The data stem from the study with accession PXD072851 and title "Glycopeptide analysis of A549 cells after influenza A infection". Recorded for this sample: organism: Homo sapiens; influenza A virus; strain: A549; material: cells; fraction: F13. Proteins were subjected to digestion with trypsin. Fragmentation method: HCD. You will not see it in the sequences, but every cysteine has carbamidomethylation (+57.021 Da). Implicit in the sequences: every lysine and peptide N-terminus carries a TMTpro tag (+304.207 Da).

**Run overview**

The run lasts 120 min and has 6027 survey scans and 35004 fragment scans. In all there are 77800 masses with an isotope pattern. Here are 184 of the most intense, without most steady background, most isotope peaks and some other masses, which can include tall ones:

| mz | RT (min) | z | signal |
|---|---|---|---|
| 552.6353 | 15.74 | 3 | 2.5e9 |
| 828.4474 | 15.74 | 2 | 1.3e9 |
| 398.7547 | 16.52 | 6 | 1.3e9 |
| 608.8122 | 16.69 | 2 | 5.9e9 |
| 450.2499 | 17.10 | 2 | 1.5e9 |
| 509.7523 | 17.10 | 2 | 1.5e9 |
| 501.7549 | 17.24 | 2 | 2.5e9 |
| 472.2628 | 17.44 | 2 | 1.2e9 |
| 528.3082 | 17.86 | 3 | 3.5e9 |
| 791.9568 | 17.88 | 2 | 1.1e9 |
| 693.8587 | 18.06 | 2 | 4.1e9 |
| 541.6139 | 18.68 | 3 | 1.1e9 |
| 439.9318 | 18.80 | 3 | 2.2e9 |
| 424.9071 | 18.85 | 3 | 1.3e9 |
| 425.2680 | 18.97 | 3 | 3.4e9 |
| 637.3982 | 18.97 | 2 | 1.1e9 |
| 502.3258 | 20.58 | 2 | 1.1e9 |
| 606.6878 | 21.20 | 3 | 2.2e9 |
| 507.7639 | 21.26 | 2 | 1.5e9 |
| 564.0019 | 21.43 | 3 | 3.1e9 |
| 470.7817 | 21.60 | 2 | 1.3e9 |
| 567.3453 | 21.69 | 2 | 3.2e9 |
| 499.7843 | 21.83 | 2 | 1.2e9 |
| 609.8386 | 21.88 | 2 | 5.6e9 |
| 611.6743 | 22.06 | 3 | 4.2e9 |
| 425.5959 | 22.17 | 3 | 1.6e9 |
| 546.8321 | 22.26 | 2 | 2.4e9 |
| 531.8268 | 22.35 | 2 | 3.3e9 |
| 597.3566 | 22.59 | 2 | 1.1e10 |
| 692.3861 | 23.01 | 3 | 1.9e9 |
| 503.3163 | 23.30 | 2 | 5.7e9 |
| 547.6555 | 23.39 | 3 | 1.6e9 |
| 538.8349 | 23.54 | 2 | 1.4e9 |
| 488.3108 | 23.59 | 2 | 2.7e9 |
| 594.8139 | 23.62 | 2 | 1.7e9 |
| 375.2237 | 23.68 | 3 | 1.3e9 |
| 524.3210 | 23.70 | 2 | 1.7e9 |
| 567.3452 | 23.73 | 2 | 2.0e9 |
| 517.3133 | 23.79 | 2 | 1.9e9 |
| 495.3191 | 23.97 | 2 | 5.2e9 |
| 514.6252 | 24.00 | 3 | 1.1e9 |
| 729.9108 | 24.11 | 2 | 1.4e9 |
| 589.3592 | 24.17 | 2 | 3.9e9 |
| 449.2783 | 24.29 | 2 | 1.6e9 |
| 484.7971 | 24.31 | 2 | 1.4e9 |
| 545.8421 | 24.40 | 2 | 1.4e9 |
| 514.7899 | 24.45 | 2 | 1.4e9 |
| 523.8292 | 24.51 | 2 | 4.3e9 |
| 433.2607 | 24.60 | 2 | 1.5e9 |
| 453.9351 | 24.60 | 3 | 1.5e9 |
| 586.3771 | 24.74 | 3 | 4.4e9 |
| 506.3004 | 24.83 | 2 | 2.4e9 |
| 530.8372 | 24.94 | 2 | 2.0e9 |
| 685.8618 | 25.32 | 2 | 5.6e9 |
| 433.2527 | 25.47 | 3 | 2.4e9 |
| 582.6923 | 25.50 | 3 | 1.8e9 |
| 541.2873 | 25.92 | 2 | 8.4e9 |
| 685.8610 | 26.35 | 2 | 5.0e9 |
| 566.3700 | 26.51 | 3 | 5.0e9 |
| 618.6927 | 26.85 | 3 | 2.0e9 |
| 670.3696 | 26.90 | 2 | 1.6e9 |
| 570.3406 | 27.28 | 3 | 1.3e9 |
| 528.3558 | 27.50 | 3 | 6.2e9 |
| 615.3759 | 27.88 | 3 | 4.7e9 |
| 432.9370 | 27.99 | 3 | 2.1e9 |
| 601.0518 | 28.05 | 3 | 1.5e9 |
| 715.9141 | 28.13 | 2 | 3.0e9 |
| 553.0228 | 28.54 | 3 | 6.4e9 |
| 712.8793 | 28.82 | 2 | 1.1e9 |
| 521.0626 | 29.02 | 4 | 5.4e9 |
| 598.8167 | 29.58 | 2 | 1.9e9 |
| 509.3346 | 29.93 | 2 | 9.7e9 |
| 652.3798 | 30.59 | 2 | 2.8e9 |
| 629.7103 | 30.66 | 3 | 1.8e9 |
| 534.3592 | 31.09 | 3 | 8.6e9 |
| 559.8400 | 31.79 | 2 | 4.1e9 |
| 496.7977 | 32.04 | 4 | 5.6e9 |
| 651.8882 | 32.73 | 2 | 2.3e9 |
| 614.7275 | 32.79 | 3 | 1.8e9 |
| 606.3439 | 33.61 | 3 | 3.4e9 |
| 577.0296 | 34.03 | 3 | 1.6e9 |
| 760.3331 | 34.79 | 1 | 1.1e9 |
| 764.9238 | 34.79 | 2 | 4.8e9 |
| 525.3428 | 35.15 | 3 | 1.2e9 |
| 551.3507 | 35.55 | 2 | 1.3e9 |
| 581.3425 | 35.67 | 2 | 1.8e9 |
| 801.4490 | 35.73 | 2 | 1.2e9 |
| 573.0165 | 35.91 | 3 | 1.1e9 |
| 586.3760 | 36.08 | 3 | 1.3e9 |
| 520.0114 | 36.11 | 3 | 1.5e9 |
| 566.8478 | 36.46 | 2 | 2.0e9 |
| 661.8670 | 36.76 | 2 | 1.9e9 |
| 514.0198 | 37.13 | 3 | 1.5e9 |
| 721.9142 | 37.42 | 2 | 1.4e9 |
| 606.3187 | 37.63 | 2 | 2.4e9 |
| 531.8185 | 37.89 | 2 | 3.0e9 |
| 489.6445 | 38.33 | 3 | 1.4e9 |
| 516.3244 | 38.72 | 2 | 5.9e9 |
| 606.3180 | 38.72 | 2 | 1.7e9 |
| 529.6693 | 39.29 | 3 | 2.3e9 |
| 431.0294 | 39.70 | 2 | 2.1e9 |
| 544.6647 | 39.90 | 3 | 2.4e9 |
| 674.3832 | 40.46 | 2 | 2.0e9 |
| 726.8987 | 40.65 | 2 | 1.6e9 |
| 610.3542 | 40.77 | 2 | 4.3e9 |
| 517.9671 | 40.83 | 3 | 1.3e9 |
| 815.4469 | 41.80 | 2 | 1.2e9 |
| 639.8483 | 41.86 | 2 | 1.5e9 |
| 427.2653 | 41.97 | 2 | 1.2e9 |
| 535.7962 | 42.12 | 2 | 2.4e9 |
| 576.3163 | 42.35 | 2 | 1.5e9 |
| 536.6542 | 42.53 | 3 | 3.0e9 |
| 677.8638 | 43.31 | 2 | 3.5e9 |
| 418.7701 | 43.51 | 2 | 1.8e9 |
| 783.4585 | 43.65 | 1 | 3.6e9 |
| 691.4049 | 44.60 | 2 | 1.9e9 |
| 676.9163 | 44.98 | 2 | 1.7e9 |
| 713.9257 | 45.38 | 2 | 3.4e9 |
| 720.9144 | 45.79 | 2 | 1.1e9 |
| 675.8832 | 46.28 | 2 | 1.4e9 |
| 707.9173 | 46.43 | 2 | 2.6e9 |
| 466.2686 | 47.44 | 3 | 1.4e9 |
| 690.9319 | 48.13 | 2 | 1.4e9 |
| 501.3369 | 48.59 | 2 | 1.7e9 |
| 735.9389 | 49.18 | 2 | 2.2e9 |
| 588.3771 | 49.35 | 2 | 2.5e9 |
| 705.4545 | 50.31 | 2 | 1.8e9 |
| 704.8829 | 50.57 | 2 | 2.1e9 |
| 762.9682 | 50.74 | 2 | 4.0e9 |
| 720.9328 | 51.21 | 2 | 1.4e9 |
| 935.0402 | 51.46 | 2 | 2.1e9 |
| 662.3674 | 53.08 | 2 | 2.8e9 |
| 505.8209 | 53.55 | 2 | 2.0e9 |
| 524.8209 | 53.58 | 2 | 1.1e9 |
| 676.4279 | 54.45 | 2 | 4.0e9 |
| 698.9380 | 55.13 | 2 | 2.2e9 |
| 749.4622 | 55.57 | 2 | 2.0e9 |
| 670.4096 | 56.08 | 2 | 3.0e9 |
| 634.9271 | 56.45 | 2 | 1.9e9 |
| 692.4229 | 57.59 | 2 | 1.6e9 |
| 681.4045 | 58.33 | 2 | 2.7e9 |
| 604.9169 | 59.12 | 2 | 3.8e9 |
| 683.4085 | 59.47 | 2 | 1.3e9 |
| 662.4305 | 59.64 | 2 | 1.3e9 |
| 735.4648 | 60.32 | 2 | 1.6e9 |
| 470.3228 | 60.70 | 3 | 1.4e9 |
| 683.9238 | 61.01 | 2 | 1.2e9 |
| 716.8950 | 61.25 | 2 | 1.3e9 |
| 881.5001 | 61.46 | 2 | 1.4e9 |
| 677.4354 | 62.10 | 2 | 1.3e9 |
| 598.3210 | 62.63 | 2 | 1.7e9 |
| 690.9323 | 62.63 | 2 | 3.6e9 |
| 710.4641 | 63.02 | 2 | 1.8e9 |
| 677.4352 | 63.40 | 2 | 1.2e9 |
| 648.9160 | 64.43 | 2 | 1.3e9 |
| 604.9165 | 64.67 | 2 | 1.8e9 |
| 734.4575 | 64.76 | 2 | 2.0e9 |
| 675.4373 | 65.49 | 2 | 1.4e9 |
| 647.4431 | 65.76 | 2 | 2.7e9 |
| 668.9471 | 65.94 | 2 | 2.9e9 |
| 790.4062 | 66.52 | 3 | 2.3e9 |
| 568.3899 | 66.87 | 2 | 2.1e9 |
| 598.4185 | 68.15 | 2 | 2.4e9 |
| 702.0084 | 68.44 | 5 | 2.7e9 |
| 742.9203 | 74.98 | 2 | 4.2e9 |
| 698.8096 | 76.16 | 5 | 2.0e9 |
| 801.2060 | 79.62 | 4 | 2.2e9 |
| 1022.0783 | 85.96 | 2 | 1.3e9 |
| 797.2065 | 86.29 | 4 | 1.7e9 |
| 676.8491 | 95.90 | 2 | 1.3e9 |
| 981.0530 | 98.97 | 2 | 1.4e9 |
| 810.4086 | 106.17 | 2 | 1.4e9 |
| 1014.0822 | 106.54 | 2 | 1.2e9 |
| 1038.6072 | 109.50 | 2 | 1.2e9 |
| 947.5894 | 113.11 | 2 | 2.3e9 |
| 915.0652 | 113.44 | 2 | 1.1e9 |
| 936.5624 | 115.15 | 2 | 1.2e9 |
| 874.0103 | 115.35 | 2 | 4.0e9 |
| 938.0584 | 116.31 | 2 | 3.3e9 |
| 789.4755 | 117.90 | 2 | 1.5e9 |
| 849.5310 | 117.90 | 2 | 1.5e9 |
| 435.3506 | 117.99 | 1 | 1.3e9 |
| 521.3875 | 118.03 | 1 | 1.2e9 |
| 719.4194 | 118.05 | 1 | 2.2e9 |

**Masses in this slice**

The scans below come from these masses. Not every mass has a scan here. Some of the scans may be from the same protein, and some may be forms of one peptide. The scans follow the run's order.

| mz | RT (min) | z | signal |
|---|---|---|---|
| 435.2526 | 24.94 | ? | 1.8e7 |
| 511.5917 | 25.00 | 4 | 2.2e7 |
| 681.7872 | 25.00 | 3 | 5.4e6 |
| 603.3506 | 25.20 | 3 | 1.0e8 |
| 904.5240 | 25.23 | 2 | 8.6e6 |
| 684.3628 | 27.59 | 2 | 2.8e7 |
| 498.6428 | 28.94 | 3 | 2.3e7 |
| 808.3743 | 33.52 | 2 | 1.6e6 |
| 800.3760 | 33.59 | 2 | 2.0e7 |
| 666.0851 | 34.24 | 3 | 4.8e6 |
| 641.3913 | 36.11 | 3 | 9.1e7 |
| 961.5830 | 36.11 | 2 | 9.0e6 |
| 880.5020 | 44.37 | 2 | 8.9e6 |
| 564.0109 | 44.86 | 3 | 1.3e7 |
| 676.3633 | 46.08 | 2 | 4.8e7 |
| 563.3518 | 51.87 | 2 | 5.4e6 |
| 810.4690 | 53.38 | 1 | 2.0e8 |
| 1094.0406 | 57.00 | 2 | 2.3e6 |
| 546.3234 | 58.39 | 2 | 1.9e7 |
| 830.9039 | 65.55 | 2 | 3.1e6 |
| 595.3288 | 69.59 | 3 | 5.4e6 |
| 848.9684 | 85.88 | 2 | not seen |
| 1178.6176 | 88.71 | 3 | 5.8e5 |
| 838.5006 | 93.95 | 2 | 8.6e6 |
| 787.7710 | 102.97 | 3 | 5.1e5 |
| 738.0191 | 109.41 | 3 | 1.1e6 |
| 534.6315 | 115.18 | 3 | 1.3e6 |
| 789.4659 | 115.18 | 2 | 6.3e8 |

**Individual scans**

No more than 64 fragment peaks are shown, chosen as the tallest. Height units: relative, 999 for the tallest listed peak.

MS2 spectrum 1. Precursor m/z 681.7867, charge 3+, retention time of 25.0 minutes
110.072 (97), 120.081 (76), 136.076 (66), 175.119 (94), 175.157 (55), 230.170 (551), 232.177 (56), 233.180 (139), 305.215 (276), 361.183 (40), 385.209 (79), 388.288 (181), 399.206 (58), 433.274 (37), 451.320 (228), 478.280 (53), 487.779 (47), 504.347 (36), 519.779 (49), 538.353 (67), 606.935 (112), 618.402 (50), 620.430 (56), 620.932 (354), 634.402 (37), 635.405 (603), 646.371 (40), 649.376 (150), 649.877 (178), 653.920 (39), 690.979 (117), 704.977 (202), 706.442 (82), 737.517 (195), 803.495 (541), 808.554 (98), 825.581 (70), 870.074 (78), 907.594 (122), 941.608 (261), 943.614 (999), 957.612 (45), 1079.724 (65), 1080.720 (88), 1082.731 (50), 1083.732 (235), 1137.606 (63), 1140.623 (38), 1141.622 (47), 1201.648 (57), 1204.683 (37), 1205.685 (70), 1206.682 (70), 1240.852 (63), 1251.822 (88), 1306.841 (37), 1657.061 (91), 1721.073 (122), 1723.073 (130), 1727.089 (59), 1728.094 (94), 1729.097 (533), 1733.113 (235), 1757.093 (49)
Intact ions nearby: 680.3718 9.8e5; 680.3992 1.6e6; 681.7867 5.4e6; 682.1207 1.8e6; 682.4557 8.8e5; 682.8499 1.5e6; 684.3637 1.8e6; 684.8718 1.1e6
Peaks accounted for: 451.320 y1, 538.353 y2, 635.405 y3, 706.442 y4, 803.495 y5, 618.402 y6(2+), 1306.841 y7, 653.920 y7(2+), 737.517 b1, 808.554 b2, 1240.852 b3, 620.932 b3(2+), 704.977 b5(2+), 305.215 cleaved tag
First choice: KAKPAPSK, 99%
Protein: Activator of 90 kDa heat shock protein ATPase homolog 1 (AHSA1, O95433)

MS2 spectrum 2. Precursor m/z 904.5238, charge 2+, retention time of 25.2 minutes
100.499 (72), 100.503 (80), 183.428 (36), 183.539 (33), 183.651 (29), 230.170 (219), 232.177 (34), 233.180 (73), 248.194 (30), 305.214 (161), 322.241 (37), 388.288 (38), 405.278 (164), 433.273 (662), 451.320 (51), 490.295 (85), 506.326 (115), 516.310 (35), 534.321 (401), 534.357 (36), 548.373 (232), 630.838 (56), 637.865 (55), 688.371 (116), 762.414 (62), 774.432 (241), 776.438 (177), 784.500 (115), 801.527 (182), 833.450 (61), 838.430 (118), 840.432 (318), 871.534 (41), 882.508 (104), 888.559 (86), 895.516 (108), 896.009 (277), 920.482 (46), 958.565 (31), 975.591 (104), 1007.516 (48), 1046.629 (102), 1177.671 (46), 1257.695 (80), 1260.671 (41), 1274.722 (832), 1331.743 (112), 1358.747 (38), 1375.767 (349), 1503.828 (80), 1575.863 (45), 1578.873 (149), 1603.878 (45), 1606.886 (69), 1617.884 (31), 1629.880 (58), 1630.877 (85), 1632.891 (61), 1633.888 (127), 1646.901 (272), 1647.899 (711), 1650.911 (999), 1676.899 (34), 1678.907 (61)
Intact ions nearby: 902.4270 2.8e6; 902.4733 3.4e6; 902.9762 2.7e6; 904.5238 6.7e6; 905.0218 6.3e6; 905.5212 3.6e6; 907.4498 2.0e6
Peaks accounted for: 451.320 y1, 548.373 y2, 801.527 y4, 888.559 y5, 975.591 y6, 1046.629 y7, 1177.671 y8, 1274.722 y9, 637.865 y9(2+), 1375.767 y10, 433.273 b1, 534.321 b2, 762.414 b4, 833.450 b5, 920.482 b6, 1007.516 b7, 1260.671 b9, 630.838 b9(2+), 784.500 y4-17, 871.534 y5-17, 958.565 y6-17, 1257.695 y9-17, 1358.747 y10-17, 516.310 b2-18, 405.278 a1, 506.326 a2, 895.516 precursor-18(2+), 896.009 precursor-17(2+), 305.214 cleaved tag
First choice: QTPMASSPRPK, 99%
Protein: Heterochromatin protein 1-binding protein 3 (HP1BP3, Q5SSJ5)

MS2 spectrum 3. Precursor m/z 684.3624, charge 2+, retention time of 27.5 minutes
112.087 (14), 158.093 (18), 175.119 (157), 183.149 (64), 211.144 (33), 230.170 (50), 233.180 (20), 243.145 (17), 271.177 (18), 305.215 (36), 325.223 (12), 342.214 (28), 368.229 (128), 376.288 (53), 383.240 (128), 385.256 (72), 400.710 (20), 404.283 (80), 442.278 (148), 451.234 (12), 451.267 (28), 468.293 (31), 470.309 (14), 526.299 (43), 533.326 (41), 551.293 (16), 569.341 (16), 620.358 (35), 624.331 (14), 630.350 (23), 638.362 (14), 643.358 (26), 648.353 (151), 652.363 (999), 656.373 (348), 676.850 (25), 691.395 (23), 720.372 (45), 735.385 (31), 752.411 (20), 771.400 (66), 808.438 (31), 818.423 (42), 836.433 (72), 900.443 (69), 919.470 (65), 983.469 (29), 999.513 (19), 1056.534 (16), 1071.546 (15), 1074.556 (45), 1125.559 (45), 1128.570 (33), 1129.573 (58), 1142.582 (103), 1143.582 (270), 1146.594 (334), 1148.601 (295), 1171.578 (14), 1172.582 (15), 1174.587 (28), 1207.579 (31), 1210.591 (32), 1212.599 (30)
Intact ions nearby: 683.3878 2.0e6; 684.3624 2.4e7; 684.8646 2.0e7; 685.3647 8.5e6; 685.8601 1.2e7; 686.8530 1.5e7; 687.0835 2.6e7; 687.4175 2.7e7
Peaks accounted for: 175.119 y1, 385.256 y3, 720.372 y6, 404.283 b1, 533.326 b2, 648.353 b3, 735.385 b4, 836.433 b5, 983.469 b6, 158.093 y1-17, 271.177 y2-17, 368.229 y3-17, 468.293 y4-64, 569.341 y5-64, 656.373 y6-64, 771.400 y7-64, 900.443 y8-64, 818.423 b5-18, 919.470 b6-64, 376.288 a1, 620.358 a3, 808.438 a5, 652.363 precursor-64(2+), 112.087 immonium R-17, 305.215 cleaved tag
First choice: VEDSTM[Oxidation]PIR, 99%
Protein: Heterochromatin protein 1-binding protein 3 (HP1BP3, Q5SSJ5)

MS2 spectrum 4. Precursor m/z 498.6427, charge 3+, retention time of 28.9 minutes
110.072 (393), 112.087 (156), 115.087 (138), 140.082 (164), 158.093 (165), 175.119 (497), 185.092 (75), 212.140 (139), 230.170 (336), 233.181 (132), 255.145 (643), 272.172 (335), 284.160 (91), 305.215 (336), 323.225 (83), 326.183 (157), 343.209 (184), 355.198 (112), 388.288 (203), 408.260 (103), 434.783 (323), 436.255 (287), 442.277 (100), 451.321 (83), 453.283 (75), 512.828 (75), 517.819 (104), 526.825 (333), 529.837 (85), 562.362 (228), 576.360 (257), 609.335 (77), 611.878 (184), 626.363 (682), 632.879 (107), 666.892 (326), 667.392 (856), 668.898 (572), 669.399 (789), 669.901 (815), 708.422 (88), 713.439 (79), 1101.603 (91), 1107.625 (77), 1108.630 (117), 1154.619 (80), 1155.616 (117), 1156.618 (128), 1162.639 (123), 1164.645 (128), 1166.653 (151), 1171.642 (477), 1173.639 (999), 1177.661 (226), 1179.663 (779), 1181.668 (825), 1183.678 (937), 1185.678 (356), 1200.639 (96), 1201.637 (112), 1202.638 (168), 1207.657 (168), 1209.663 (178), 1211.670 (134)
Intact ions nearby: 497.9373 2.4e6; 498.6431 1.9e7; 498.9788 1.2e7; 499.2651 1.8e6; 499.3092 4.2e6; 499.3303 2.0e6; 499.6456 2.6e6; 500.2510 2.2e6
Peaks accounted for: 175.119 y1, 272.172 y2, 343.209 y3, 442.277 y4, 626.363 y6, 529.837 y7(2+), 436.255 b1, 434.783 b2(2+), 526.825 b4(2+), 576.360 b5(2+), 611.878 b6(2+), 158.093 y1-17, 255.145 y2-17, 326.183 y3-17, 609.335 y6-17, 517.819 b4-18(2+), 408.260 a1, 284.160 PSV internal, 355.198 PSVA internal, 112.087 immonium R-17, 305.215 cleaved tag
First choice: MKPSVAPR, 99%
Protein: NADH dehydrogenase [ubiquinone] 1 alpha subcomplex assembly factor 4 (NDUFAF4, Q9P032)

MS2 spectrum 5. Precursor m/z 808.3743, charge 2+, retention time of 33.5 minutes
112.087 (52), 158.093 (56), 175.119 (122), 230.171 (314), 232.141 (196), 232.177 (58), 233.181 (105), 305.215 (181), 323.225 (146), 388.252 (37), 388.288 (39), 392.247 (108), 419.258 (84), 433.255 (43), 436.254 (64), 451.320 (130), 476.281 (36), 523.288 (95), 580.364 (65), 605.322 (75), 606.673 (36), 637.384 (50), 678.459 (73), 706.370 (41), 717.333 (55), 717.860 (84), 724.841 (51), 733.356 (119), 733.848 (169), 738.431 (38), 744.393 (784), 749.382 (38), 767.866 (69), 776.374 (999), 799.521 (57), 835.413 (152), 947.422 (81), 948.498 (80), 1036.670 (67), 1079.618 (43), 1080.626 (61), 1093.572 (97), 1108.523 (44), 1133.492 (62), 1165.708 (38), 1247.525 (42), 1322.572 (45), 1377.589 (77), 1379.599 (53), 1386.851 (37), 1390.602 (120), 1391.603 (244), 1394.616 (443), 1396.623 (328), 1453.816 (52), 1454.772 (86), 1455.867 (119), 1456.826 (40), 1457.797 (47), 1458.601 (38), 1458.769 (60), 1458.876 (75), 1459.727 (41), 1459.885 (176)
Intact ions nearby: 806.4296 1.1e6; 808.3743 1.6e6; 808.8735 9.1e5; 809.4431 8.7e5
Peaks accounted for: 175.119 y1, 232.141 y2, 419.258 b1, 476.281 b2, 605.322 b3, 706.370 b4, 835.413 b5, 948.498 b6, 1108.523 b7, 158.093 y1-17, 717.333 y6-64, 947.422 y8-64, 1133.492 y10-64, 776.374 precursor-64(2+), 112.087 immonium R-17, 305.215 cleaved tag
First choice: NGETELCM[Oxidation]EGR, 90%
Protein: Activator of 90 kDa heat shock protein ATPase homolog 1 (AHSA1, O95433)

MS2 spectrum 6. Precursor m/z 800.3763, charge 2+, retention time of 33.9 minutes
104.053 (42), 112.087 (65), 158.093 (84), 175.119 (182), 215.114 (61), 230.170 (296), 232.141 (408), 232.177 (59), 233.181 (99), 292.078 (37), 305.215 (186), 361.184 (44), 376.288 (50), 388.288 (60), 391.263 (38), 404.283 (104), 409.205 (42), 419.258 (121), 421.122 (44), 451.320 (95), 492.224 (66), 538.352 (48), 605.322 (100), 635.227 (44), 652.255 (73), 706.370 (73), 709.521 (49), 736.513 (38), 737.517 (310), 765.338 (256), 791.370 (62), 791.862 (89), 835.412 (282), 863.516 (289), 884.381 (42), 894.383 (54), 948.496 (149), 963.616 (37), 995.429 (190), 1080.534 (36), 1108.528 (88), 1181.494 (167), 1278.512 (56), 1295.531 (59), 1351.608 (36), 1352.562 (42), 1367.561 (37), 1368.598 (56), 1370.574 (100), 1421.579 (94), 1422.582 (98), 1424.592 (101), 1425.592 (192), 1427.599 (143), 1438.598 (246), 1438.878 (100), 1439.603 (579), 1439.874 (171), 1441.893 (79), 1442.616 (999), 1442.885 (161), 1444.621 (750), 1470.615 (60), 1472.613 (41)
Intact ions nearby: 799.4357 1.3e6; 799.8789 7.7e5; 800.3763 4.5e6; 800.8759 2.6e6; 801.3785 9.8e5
Compared with scan 5, this peptide measures about 16.00 Da lighter. The peaks in common include scan 5's b1, b3, b4, b5, b6, b7, y1 and y2.
Peaks accounted for: 175.119 y1, 232.141 y2, 361.184 y3, 492.224 y4, 652.255 y5, 765.338 y6, 894.383 y7, 995.429 y8, 1181.494 y10, 419.258 b1, 605.322 b3, 706.370 b4, 835.412 b5, 948.496 b6, 1108.528 b7, 158.093 y1-17, 215.114 y2-17, 635.227 y5-17, 391.263 a1, 1080.534 a7, 791.370 precursor-18(2+), 791.862 precursor-17(2+), 421.122 CME internal, 104.053 immonium M, 112.087 immonium R-17, 305.215 cleaved tag
First choice: NGETELCMEGR, 99%
Protein: Activator of 90 kDa heat shock protein ATPase homolog 1 (AHSA1, O95433)

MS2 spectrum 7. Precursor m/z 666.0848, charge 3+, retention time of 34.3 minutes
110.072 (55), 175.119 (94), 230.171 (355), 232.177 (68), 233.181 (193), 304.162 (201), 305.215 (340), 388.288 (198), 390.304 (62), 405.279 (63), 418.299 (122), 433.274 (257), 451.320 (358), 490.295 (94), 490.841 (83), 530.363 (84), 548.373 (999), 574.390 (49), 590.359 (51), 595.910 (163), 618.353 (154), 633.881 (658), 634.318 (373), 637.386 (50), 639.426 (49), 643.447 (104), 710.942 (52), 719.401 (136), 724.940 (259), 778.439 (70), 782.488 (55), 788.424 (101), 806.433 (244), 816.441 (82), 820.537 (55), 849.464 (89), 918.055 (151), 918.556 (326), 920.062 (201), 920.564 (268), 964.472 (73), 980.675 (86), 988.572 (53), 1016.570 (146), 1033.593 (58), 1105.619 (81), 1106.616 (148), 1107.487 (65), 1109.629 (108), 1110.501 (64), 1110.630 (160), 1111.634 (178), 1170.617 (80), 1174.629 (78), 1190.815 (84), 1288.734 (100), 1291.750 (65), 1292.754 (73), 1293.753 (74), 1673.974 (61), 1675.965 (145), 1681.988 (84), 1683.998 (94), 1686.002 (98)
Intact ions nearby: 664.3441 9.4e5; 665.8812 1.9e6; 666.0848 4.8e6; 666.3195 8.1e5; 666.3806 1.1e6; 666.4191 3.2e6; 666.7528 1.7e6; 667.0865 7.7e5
Peaks accounted for: 451.320 y1, 548.373 y2, 980.675 y3, 490.841 y3(2+), 1190.815 y5, 595.910 y5(2+), 639.426 y6(2+), 782.488 y9(2+), 433.274 b1, 490.295 b2, 618.353 b3, 719.401 b4, 806.433 b5, 1016.570 b7, 724.940 b8(2+), 530.363 y2-18, 788.424 b5-18, 405.279 a1, 590.359 a3, 778.439 a5, 988.572 a7, 643.447 PIK internal, 305.215 cleaved tag
First choice: QGQTSPIKPK, 99%
Protein: Protein TANC2 (TANC2, Q9HCD6)

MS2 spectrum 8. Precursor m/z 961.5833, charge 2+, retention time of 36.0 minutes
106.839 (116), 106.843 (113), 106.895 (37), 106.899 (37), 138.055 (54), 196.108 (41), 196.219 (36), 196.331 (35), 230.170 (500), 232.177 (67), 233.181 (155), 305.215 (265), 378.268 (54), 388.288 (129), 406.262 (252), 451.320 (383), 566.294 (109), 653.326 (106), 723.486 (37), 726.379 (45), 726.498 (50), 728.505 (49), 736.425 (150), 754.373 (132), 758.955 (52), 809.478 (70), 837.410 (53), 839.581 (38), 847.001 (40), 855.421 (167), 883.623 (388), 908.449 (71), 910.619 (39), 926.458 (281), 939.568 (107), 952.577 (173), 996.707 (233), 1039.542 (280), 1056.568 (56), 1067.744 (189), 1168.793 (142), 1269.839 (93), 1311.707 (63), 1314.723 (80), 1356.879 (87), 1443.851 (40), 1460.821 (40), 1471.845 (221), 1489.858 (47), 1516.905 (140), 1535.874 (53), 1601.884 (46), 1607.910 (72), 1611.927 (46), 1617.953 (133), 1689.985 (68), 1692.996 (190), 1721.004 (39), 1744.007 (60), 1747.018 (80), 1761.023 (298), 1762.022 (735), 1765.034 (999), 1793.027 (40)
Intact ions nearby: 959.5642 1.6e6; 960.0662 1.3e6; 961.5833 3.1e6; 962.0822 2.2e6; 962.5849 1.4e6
Peaks accounted for: 451.320 y1, 883.623 y2, 996.707 y3, 1067.744 y4, 1168.793 y5, 1269.839 y6, 1356.879 y7, 1516.905 y8, 758.955 y8(2+), 406.262 b1, 566.294 b2, 653.326 b3, 754.373 b4, 855.421 b5, 926.458 b6, 1039.542 b7, 1471.845 b8, 736.425 b8(2+), 837.410 b5-18, 908.449 b6-18, 378.268 a1, 726.379 a4, 1443.851 a8, 952.577 precursor-18(2+), 305.215 cleaved tag
First choice: TCSTTALKK, 99%
Protein: Heterochromatin protein 1-binding protein 3 (HP1BP3, Q5SSJ5)

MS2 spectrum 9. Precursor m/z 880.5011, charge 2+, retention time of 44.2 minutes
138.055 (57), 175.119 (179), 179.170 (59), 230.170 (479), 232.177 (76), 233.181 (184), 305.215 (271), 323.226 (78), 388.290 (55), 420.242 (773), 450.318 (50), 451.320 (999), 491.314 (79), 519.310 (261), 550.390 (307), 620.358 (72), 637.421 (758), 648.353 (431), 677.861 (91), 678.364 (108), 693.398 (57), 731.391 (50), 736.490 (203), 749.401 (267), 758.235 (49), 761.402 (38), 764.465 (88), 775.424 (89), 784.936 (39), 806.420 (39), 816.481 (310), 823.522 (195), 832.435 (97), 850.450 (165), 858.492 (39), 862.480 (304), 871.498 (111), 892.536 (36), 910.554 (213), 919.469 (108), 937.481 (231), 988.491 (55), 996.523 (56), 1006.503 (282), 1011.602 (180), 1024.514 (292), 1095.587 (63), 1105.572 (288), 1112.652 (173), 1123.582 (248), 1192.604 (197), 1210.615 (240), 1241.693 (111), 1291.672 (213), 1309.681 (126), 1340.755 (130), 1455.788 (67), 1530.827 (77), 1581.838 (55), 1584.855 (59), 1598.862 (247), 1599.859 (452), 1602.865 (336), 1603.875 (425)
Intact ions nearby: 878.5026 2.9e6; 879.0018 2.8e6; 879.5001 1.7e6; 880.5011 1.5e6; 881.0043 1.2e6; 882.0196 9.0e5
Peaks accounted for: 451.320 y1, 550.390 y2, 637.421 y3, 736.490 y4, 823.522 y5, 910.554 y6, 1011.602 y7, 1112.652 y8, 1241.693 y9, 1340.755 y10, 420.242 b1, 519.310 b2, 648.353 b3, 749.401 b4, 850.450 b5, 937.481 b6, 1024.514 b7, 1123.582 b8, 1210.615 b9, 1309.681 b10, 892.536 y6-18, 731.391 b4-18, 832.435 b5-18, 919.469 b6-18, 1006.503 b7-18, 1105.572 b8-18, 1192.604 b9-18, 1291.672 b10-18, 491.314 a2, 620.358 a3, 996.523 a7, 1095.587 a8, 871.498 precursor-18(2+), 305.215 cleaved tag
First choice: DVETTSSVSVK, 99%
Protein: BRCA1-A complex subunit RAP80 (UIMC1, Q96RL1)

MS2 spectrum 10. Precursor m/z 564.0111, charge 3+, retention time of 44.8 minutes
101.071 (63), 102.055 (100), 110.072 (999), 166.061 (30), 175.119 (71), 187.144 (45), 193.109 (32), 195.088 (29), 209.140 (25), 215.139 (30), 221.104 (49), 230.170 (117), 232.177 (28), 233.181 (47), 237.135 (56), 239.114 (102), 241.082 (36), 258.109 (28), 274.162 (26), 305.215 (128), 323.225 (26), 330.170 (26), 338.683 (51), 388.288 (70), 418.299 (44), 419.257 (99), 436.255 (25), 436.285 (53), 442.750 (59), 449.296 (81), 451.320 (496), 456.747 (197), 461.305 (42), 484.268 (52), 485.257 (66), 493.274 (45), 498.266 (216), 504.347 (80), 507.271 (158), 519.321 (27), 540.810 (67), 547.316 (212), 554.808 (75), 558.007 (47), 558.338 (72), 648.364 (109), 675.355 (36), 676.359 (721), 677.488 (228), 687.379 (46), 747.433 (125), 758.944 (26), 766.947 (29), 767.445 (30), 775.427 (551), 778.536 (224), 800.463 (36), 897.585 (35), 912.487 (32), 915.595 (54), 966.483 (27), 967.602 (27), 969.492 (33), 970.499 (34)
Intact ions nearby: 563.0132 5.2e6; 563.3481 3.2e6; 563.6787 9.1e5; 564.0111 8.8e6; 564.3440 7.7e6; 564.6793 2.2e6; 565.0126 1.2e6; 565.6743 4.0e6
Peaks accounted for: 451.320 y1, 677.488 y3, 778.536 y4, 915.595 y5, 419.257 b1, 547.316 b2, 676.359 b3, 775.427 b4, 912.487 b5, 456.747 b5(2+), 507.271 b6(2+), 897.585 y5-18, 449.296 y5-18(2+), 498.266 b6-18(2+), 554.808 b7-18(2+), 519.321 a2, 648.364 a3, 747.433 a4, 558.007 precursor-18(3+), 558.338 precursor-17(3+), 187.144 TL-28 internal, 209.140 VH-28 internal, 215.139 TL internal, 221.104 HT-18 internal, 237.135 VH internal, 239.114 HT internal, 258.109 QE internal, 101.071 immonium Q, 102.055 immonium E, 110.072 immonium H, 305.215 cleaved tag
First choice: NQEVHTLIK, 99%
Protein: Pseudouridylate synthase PUS7L (PUS7L, Q9H0K6)

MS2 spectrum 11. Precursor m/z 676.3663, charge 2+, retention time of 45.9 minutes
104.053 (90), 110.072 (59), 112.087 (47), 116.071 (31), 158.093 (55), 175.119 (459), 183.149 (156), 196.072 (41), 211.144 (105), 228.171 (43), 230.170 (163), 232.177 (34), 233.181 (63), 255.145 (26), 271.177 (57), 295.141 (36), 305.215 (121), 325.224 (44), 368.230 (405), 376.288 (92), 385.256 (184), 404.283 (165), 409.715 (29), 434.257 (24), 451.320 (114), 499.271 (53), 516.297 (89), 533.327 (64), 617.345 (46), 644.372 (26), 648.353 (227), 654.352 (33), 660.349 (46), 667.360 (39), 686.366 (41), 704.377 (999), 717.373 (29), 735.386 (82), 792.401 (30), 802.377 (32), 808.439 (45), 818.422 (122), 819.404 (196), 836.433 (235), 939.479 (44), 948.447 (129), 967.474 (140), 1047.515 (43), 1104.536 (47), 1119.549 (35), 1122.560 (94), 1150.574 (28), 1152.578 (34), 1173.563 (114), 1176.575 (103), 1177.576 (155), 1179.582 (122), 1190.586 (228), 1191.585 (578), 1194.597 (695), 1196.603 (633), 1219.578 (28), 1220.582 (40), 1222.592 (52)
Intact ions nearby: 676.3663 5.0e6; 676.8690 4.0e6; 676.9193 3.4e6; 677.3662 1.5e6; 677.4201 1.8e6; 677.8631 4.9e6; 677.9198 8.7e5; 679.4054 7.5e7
Relative to scan 3, this peptide measures about 15.99 Da lighter. Recurring here: that scan's b1, b2, b3, b4, b5, y1 and y3. Moved by the same mass: scan 3's b6 to 967.474, y6 to 704.377.
Peaks accounted for: 175.119 y1, 385.256 y3, 516.297 y4, 617.345 y5, 704.377 y6, 819.404 y7, 948.447 y8, 404.283 b1, 533.327 b2, 648.353 b3, 735.386 b4, 836.433 b5, 967.474 b6, 158.093 y1-17, 271.177 y2-17, 368.230 y3-17, 499.271 y4-17, 686.366 y6-18, 802.377 y7-17, 717.373 b4-18, 818.422 b5-18, 376.288 a1, 808.439 a5, 939.479 a6, 667.360 precursor-18(2+), 183.149 PI-28 internal, 211.144 PI internal, 104.053 immonium M, 112.087 immonium R-17, 305.215 cleaved tag
First choice: VEDSTMPIR, 99%
Protein: Heterochromatin protein 1-binding protein 3 (HP1BP3, Q5SSJ5)

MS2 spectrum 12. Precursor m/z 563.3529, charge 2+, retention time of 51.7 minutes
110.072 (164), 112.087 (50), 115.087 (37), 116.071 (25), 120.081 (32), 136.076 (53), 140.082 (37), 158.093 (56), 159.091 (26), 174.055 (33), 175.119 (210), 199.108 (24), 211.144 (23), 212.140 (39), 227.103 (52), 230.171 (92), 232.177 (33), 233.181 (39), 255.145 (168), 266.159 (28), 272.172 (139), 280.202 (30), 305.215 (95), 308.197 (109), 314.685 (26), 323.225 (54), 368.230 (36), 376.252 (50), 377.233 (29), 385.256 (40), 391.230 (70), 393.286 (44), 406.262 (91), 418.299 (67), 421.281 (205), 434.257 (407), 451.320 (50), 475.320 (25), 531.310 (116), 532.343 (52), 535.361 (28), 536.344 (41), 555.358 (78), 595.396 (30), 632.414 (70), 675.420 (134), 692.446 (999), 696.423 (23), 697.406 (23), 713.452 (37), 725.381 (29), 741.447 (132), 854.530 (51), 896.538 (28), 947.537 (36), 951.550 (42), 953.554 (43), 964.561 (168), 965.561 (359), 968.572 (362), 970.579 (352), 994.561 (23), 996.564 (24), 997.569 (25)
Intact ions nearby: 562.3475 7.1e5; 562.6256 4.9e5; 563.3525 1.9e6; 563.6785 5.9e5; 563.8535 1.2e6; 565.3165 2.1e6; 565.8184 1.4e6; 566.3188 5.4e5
Peaks accounted for: 175.119 y1, 272.172 y2, 385.256 y3, 595.396 y5, 692.446 y6, 434.257 b1, 531.310 b2, 741.447 b4, 854.530 b5, 158.093 y1-17, 255.145 y2-17, 368.230 y3-17, 675.420 y6-17, 406.262 a1, 713.452 a4, 211.144 PI internal, 308.197 PPI internal, 421.281 PPIL internal, 112.087 immonium R-17, 305.215 cleaved tag
First choice: EPPILPR, 99%
Protein: NudC domain-containing protein 3 (NUDCD3, Q8IVD9)

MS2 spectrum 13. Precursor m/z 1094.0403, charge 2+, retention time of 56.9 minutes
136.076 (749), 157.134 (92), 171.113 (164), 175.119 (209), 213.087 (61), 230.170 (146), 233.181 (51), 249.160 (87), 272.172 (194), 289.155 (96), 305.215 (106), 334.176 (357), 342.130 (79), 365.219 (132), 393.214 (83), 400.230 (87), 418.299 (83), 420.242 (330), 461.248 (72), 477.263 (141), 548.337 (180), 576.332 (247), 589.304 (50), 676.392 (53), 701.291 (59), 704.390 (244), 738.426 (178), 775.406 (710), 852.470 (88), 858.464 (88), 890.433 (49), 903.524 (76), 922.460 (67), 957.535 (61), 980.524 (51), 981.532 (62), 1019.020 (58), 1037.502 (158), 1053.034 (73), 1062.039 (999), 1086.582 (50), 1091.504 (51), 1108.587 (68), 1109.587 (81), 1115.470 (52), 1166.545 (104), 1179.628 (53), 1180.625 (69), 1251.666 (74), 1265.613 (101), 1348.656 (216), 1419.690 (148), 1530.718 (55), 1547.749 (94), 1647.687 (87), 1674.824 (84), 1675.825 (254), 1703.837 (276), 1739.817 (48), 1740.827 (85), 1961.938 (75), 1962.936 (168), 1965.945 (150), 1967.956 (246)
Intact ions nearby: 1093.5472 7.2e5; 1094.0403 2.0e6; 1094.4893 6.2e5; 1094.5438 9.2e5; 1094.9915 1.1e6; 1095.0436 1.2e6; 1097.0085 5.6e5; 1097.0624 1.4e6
Peaks accounted for: 175.119 y1, 461.248 y4, 589.304 y5, 775.406 y7, 890.433 y8, 1037.502 y9, 1166.545 y10, 1265.613 y11, 420.242 b1, 477.263 b2, 576.332 b3, 704.390 b4, 922.460 b6, 1348.656 y12-64, 1419.690 y13-64, 1547.749 y14-64, 1703.837 y16-64, 858.464 b6-64, 957.535 b7-64, 1086.582 b8-64, 548.337 a3, 676.392 a4, 1062.039 precursor-64(2+), 305.215 cleaved tag
First choice: N[Deamidated]GVQAM[Oxidation]VEFDSVQSAQR, 99%
Protein: Heterogeneous nuclear ribonucleoprotein L (HNRNPL, P14866)

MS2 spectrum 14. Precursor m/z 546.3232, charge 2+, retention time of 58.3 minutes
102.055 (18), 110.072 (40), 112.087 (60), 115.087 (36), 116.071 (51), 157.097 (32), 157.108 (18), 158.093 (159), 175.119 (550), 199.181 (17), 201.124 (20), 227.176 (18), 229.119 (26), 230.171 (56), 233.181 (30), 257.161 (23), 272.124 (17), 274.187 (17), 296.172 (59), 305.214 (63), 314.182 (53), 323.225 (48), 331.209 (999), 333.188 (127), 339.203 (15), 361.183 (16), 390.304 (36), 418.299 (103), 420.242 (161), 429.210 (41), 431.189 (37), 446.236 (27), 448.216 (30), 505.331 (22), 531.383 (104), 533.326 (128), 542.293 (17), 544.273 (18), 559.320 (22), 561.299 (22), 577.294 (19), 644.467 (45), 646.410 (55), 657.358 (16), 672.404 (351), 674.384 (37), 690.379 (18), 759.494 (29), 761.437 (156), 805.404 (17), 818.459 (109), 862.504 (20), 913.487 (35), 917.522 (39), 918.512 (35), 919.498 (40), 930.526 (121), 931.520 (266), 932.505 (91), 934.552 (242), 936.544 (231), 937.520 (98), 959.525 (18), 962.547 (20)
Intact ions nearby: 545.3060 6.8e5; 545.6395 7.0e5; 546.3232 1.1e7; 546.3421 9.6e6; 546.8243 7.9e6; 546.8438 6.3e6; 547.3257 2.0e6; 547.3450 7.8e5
Peaks accounted for: 175.119 y1, 274.187 y2, 331.209 y3, 446.236 y4, 559.320 y5, 672.404 y6, 420.242 b1, 533.326 b2, 646.410 b3, 761.437 b4, 818.459 b5, 917.522 b6, 157.108 y1-18, 158.093 y1-17, 257.161 y2-17, 314.182 y3-17, 429.210 y4-17, 542.293 y5-17, 505.331 a2, 157.097 GV internal, 199.181 IL-28 internal, 201.124 LD-28 internal, 227.176 IL internal, 229.119 LD internal, 272.124 DGV internal, 112.087 immonium R-17, 305.214 cleaved tag
First choice: DILDGVR, 99%
Protein: BRCA1-A complex subunit RAP80 (UIMC1, Q96RL1)

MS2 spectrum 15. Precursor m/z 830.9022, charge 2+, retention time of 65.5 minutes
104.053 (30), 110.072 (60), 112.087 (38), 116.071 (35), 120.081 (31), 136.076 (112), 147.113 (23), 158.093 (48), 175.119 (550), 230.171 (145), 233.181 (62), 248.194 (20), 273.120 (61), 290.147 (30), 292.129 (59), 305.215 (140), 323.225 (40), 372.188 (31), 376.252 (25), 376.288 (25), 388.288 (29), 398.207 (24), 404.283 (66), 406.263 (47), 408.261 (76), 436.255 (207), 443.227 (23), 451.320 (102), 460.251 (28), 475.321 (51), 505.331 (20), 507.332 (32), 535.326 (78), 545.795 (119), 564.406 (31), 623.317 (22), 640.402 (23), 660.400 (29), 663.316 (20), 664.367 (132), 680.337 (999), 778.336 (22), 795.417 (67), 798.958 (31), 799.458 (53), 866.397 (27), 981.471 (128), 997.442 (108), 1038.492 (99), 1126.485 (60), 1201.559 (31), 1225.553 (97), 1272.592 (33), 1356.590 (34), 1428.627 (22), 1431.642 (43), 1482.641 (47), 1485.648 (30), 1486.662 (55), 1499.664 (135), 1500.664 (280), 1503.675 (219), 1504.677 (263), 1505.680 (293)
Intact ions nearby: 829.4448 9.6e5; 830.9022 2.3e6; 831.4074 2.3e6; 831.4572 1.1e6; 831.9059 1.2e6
Peaks accounted for: 175.119 y1, 290.147 y2, 460.251 y4, 623.317 y5, 680.337 y6, 866.397 y8, 997.442 y9, 1126.485 y10, 1225.553 y11, 436.255 b1, 535.326 b2, 664.367 b3, 981.471 b6, 1038.492 b7, 1201.559 b8, 1272.592 b9, 158.093 y1-17, 273.120 y2-17, 372.188 y3-17, 443.227 y4-17, 663.316 y6-17, 778.336 y7-17, 408.261 a1, 507.332 a2, 292.129 GYA internal, 104.053 immonium M, 112.087 immonium R-17, 136.076 immonium Y, 305.215 cleaved tag
First choice: MVEMADGYAVDR, 99%
Protein: Heterogeneous nuclear ribonucleoprotein L (HNRNPL, P14866)

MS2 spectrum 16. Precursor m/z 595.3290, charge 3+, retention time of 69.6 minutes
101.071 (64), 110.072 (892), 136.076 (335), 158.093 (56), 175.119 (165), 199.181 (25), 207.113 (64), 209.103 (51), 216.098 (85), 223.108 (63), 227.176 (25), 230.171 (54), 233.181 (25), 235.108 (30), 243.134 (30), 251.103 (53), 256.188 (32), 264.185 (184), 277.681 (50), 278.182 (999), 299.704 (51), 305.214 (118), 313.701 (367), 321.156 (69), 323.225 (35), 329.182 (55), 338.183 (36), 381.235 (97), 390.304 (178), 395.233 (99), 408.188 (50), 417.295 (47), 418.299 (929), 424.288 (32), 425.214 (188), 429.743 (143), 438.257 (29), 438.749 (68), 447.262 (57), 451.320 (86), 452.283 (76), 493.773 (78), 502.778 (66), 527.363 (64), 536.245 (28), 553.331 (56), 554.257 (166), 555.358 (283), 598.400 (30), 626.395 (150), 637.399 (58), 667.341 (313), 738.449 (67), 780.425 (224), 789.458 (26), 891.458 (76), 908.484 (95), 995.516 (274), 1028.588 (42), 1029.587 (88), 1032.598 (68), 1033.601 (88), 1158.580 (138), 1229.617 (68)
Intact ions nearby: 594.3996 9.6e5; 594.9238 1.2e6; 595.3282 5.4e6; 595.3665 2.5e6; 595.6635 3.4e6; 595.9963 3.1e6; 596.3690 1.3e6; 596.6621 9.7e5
Peaks accounted for: 175.119 y1, 338.183 y2, 425.214 y3, 554.257 y4, 667.341 y5, 780.425 y6, 908.484 y7, 995.516 y8, 1158.580 y9, 1229.617 y10, 418.299 b1, 555.358 b2, 278.182 b2(2+), 626.395 b3, 313.701 b3(2+), 789.458 b4, 395.233 b4(2+), 438.749 b5(2+), 502.778 b6(2+), 158.093 y1-17, 321.156 y2-17, 408.188 y3-17, 536.245 y4-18, 891.458 y7-17, 429.743 b5-18(2+), 493.773 b6-18(2+), 390.304 a1, 527.363 a2, 598.400 a3, 199.181 LL-28 internal, 207.113 AY-28 internal, 209.103 HA internal, 216.098 SQ internal, 223.108 YS-28 internal, 227.176 LL internal, 235.108 AY internal, 243.134 LE internal, 251.103 YS internal, 329.182 SQL internal, 101.071 immonium Q, 110.072 immonium H, 136.076 immonium Y, 305.214 cleaved tag
First choice: IHAYSQLLESYR, 99%
Protein: 26S proteasome non-ATPase regulatory subunit 6 (PSMD6, Q15008)

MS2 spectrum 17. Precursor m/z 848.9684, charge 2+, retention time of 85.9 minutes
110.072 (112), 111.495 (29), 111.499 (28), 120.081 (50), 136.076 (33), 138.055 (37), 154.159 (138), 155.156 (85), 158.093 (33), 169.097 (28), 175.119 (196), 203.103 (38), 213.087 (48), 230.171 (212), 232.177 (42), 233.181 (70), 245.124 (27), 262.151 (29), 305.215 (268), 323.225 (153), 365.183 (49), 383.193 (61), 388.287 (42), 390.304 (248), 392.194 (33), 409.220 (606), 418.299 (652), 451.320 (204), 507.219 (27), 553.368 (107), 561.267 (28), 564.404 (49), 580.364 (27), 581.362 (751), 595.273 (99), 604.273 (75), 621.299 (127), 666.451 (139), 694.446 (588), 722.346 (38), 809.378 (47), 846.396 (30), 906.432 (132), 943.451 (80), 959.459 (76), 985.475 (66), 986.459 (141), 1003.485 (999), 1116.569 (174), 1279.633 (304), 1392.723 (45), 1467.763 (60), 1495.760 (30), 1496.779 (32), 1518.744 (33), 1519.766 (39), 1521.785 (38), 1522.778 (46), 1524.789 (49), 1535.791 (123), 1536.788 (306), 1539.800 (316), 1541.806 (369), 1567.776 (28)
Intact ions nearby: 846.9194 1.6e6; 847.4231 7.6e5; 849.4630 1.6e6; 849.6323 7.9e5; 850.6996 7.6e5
Peaks accounted for: 175.119 y1, 262.151 y2, 409.220 y3, 621.299 y5, 722.346 y6, 809.378 y7, 906.432 y8, 1003.485 y9, 1116.569 y10, 1279.633 y11, 418.299 b1, 581.362 b2, 694.446 b3, 158.093 y1-17, 245.124 y2-17, 392.194 y3-17, 507.219 y4-17, 604.273 y5-17, 985.475 y9-18, 986.459 y9-17, 390.304 a1, 553.368 a2, 666.451 a3, 213.087 PD internal, 383.193 PPST internal, 595.273 PPSTPD internal, 120.081 immonium F, 136.076 immonium Y, 305.215 cleaved tag
First choice: LYLPPSTPDFSR, 99%
Protein: DNA ligase 3 (LIG3, P49916)

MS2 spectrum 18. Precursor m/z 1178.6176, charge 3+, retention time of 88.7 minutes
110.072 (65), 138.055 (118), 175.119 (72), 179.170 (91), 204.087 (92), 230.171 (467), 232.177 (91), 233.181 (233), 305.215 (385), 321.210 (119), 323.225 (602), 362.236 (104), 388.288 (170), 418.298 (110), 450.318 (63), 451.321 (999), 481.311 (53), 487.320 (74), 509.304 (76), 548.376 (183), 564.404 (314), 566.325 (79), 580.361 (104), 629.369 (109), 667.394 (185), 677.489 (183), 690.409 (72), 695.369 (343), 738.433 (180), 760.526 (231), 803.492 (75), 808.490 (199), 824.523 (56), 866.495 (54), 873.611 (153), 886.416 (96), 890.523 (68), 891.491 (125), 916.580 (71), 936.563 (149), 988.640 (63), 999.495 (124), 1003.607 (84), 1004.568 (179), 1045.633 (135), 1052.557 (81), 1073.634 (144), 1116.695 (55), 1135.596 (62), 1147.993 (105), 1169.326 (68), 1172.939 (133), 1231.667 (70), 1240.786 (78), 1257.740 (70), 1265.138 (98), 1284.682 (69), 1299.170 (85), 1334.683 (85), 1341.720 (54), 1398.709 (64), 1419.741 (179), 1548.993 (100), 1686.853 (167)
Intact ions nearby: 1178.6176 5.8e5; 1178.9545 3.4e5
Peaks accounted for: 451.321 y1, 580.361 y2, 667.394 y3, 738.433 y4, 866.495 y5, 1052.557 y7, 1265.138 y20(2+), 1419.741 y23(2+), 362.236 b1, 509.304 b2, 566.325 b3, 695.369 b4, 891.491 b6, 1004.568 b7, 1257.740 b9, 629.369 b9(2+), 481.311 a2, 305.215 cleaved tag
First choice: GFGEPVLPRPPSLIQNECGQGEQASEK at M+1, 80% / none of these, 20%
Protein: BRCA1-A complex subunit RAP80 (UIMC1, Q96RL1), if the peptide is right

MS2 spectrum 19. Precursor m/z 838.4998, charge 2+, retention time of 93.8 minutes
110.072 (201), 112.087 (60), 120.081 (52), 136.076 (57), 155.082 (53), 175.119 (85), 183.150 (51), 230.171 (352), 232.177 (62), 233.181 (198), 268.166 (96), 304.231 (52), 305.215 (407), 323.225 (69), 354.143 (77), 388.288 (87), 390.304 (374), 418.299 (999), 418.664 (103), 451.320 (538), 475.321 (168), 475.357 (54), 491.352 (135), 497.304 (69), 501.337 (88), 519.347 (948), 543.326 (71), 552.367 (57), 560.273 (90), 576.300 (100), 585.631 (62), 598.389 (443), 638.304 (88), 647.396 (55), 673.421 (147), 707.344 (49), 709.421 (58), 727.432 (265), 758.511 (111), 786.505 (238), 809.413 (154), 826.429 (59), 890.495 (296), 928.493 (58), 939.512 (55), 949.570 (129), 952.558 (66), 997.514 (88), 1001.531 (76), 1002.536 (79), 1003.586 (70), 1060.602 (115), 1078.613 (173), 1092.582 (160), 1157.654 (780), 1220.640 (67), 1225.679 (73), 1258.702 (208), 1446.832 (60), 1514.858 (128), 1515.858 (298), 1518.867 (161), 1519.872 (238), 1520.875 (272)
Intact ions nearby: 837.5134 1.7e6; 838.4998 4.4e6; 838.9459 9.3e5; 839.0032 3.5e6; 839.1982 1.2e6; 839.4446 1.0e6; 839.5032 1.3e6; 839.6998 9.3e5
Peaks accounted for: 451.320 y1, 598.389 y2, 727.432 y3, 890.495 y4, 1003.586 y5, 1060.602 y6, 1157.654 y7, 1258.702 y8, 418.299 b1, 519.347 b2, 673.421 b4, 786.505 b5, 949.570 b6, 1078.613 b7, 1225.679 b8, 709.421 y3-18, 501.337 b2-18, 390.304 a1, 491.352 a2, 758.511 a5, 155.082 PG internal, 268.166 PGL internal, 560.273 PGLYE internal, 707.344 PGLYEF internal, 120.081 immonium F, 136.076 immonium Y, 305.215 cleaved tag
First choice: LTPGLYEFK, 99%
Protein: Dyslexia-associated protein KIAA0319-like protein (KIAA0319L, Q8IZA0)

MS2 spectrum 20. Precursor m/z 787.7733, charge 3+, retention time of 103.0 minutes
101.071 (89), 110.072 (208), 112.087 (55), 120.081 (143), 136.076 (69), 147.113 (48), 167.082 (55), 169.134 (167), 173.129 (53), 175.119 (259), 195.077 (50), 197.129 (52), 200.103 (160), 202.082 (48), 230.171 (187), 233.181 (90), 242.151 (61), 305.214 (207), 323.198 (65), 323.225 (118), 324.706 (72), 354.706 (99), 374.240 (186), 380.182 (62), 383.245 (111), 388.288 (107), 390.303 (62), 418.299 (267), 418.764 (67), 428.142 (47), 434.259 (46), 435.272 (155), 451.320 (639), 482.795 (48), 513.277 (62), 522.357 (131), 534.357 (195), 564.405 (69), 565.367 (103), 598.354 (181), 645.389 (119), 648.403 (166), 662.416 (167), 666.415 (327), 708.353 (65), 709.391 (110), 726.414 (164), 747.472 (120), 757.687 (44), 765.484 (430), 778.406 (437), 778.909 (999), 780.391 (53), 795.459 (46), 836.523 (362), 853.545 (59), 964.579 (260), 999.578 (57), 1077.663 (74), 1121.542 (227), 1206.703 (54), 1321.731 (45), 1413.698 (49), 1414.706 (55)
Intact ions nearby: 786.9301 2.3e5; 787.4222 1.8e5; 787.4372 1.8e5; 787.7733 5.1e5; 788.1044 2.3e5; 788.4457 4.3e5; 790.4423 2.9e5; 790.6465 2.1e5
Peaks accounted for: 451.320 y1, 598.354 y2, 726.414 y3, 418.299 b1, 565.367 b2, 666.415 b3, 765.484 b4, 836.523 b5, 964.579 b6, 1077.663 b7, 1206.703 b8, 1321.731 b9, 534.357 y2-64, 662.416 y3-64, 709.391 y3-17, 648.403 b3-18, 747.472 b4-18, 390.303 a1, 101.071 immonium Q, 120.081 immonium F, 305.214 cleaved tag
First choice: IFTVAQLEDNSIQM[Oxidation]K, 99%
Protein: Solute carrier family 12 member 6 (SLC12A6, Q9UHW9)

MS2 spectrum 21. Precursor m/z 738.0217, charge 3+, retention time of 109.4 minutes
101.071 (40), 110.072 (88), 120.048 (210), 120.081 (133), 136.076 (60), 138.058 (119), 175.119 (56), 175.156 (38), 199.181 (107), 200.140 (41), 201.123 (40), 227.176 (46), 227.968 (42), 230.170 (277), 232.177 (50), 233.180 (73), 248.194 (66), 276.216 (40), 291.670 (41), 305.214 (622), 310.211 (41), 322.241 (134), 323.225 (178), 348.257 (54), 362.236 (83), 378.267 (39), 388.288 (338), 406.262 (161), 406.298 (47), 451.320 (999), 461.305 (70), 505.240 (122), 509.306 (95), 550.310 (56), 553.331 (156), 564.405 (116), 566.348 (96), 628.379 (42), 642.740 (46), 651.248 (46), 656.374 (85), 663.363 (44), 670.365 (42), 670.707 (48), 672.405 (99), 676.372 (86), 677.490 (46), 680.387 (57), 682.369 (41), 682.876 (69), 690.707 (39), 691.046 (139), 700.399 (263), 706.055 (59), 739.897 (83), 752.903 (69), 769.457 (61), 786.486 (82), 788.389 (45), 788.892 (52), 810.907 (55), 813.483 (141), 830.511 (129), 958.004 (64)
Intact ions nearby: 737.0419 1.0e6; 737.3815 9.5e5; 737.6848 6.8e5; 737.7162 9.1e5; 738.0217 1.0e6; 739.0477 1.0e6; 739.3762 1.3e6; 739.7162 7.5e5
Peaks accounted for: no assignments
First choice: unidentified

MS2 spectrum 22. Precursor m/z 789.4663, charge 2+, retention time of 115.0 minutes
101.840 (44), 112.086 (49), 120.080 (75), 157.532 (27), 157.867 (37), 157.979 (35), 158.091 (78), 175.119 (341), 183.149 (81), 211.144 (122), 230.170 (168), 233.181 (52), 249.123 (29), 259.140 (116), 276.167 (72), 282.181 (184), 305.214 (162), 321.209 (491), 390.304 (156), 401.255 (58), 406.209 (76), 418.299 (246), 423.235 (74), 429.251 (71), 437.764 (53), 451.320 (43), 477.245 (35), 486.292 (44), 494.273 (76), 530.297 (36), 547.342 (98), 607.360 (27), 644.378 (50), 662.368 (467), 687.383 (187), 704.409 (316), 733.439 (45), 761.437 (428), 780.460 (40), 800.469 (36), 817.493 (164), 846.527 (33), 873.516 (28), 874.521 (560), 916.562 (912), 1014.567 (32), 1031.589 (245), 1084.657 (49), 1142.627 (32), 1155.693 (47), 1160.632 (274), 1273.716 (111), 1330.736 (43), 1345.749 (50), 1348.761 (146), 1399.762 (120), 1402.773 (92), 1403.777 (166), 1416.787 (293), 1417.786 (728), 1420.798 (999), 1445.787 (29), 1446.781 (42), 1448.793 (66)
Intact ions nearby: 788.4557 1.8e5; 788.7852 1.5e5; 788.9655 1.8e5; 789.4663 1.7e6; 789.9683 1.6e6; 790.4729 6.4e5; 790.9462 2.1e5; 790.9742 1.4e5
Peaks accounted for: 175.119 y1, 276.167 y2, 423.235 y3, 494.273 y4, 607.360 y5, 704.409 y6, 817.493 y7, 916.562 y8, 1031.589 y9, 1160.632 y10, 418.299 b1, 547.342 b2, 662.368 b3, 761.437 b4, 874.521 b5, 1084.657 b7, 1155.693 b8, 158.091 y1-17, 259.140 y2-17, 406.209 y3-17, 477.245 y4-17, 687.383 y6-17, 800.469 y7-17, 1014.567 y9-17, 1142.627 y10-18, 390.304 a1, 733.439 a4, 846.527 a5, 780.460 precursor-18(2+), 183.149 LP-28 internal, 211.144 LP internal, 249.123 FT internal, 282.181 PLA internal, 429.251 PLAF internal, 530.297 PLAFT internal, 112.086 immonium R-17, 120.080 immonium F, 305.214 cleaved tag
First choice: LEDVLPLAFTR, 99%
Protein: Heterochromatin protein 1-binding protein 3 (HP1BP3, Q5SSJ5)

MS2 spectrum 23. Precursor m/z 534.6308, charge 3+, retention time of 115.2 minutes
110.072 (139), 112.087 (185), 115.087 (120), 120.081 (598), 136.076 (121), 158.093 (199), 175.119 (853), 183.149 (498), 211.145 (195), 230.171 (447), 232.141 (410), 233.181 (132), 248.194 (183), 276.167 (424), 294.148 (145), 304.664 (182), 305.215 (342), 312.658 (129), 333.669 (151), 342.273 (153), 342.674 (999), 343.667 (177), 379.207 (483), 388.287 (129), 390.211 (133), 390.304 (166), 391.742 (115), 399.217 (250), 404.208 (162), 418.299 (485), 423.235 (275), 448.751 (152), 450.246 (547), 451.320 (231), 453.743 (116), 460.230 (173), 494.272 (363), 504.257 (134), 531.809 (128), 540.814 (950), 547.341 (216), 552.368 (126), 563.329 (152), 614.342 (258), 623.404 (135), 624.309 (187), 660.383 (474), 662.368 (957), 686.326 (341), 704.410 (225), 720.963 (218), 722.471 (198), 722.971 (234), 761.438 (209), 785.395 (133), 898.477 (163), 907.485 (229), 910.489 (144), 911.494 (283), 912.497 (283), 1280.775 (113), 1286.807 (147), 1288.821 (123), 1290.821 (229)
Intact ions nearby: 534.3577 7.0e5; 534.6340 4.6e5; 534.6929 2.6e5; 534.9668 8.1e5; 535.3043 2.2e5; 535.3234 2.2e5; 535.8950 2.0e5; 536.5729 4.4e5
Compared with scan 22, the neutral mass is about 23.95 Da heavier. Shared peaks include scan 22's b1, b2, y1, y2, y3, y4 and y6. Shifted by that mass: scan 22's b3 to 686.326, b4 to 785.395, b5 to 898.477.
Peaks accounted for: 175.119 y1, 276.167 y2, 423.235 y3, 494.272 y4, 704.410 y6, 418.299 b1, 547.341 b2, 686.326 b3, 785.395 b4, 898.477 b5, 158.093 y1-17, 390.304 a1, 112.087 immonium R-17, 120.081 immonium F, 305.215 cleaved tag
First choice: LEDVLPLAFTR and an aluminium ion in place of three protons (+23.958 Da), position not fixed by the fragments, 90%
Protein: Heterochromatin protein 1-binding protein 3 (HP1BP3, Q5SSJ5)

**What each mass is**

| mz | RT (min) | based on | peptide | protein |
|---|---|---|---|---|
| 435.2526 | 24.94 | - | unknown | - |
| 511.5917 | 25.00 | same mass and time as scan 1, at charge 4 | KAKPAPSK | AHSA1 |
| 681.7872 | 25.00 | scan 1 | KAKPAPSK | AHSA1 |
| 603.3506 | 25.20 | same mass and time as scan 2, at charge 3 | QTPMASSPRPK | HP1BP3 |
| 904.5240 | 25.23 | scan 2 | QTPMASSPRPK | HP1BP3 |
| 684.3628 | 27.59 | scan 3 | VEDSTM[Oxidation]PIR | HP1BP3 |
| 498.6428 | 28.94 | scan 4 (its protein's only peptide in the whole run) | MKPSVAPR | NDUFAF4 (rests on one peptide) |
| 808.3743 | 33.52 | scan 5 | NGETELCM[Oxidation]EGR | AHSA1 |
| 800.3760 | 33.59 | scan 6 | NGETELCMEGR | AHSA1 |
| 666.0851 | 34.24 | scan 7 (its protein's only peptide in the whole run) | QGQTSPIKPK | TANC2 (rests on one peptide) |
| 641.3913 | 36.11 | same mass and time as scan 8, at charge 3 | TCSTTALKK | HP1BP3 |
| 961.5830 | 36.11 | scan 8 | TCSTTALKK | HP1BP3 |
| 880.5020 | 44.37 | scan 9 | DVETTSSVSVK | UIMC1 |
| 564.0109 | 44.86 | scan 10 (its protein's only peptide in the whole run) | NQEVHTLIK | PUS7L (rests on one peptide) |
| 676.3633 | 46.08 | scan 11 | VEDSTMPIR | HP1BP3 |
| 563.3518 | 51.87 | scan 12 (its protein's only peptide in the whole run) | EPPILPR | NUDCD3 (rests on one peptide) |
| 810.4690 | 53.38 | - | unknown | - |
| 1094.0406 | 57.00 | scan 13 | N[Deamidated]GVQAM[Oxidation]VEFDSVQSAQR | HNRNPL |
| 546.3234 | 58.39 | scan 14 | DILDGVR | UIMC1 |
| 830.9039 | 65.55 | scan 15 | MVEMADGYAVDR | HNRNPL |
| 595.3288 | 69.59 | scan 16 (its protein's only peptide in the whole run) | IHAYSQLLESYR | PSMD6 (rests on one peptide) |
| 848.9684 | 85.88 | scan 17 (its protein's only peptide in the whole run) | LYLPPSTPDFSR | LIG3 (rests on one peptide) |
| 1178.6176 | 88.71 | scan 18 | GFGEPVLPRPPSLIQNECGQGEQASEK at M+1 (uncertain) | UIMC1, if the peptide is right |
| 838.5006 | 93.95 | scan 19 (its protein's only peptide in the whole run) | LTPGLYEFK | KIAA0319L (rests on one peptide) |
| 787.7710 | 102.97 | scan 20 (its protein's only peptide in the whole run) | IFTVAQLEDNSIQM[Oxidation]K | SLC12A6 (rests on one peptide) |
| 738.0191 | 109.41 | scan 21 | unknown | - |
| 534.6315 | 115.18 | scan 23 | LEDVLPLAFTR with an aluminium ion in place of three protons (+23.958 Da); the site is not settled | HP1BP3 |
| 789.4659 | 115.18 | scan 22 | LEDVLPLAFTR | HP1BP3 |

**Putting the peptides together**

- Scans 1, 5 and 6: 2 peptides of Activator of 90 kDa heat shock protein ATPase homolog 1 (AHSA1, O95433). These scans cover residues 187-194 and 295-305 of its 338 residues.
- Scans 2, 3, 8, 11, 22 and 23: 4 peptides of Heterochromatin protein 1-binding protein 3 (HP1BP3, Q5SSJ5). These scans cover residues 34-42, 150-160, 259-269 and 358-366 of its 553 residues.
- Scans 9 and 14: 2 peptides of BRCA1-A complex subunit RAP80 (UIMC1, Q96RL1). These scans cover residues 21-31 and 468-474 of its 719 residues. Scan 18 may belong here too.
- Scans 13 and 15: 2 peptides of Heterogeneous nuclear ribonucleoprotein L (HNRNPL, P14866). These scans cover residues 230-246 and 423-434 of its 589 residues.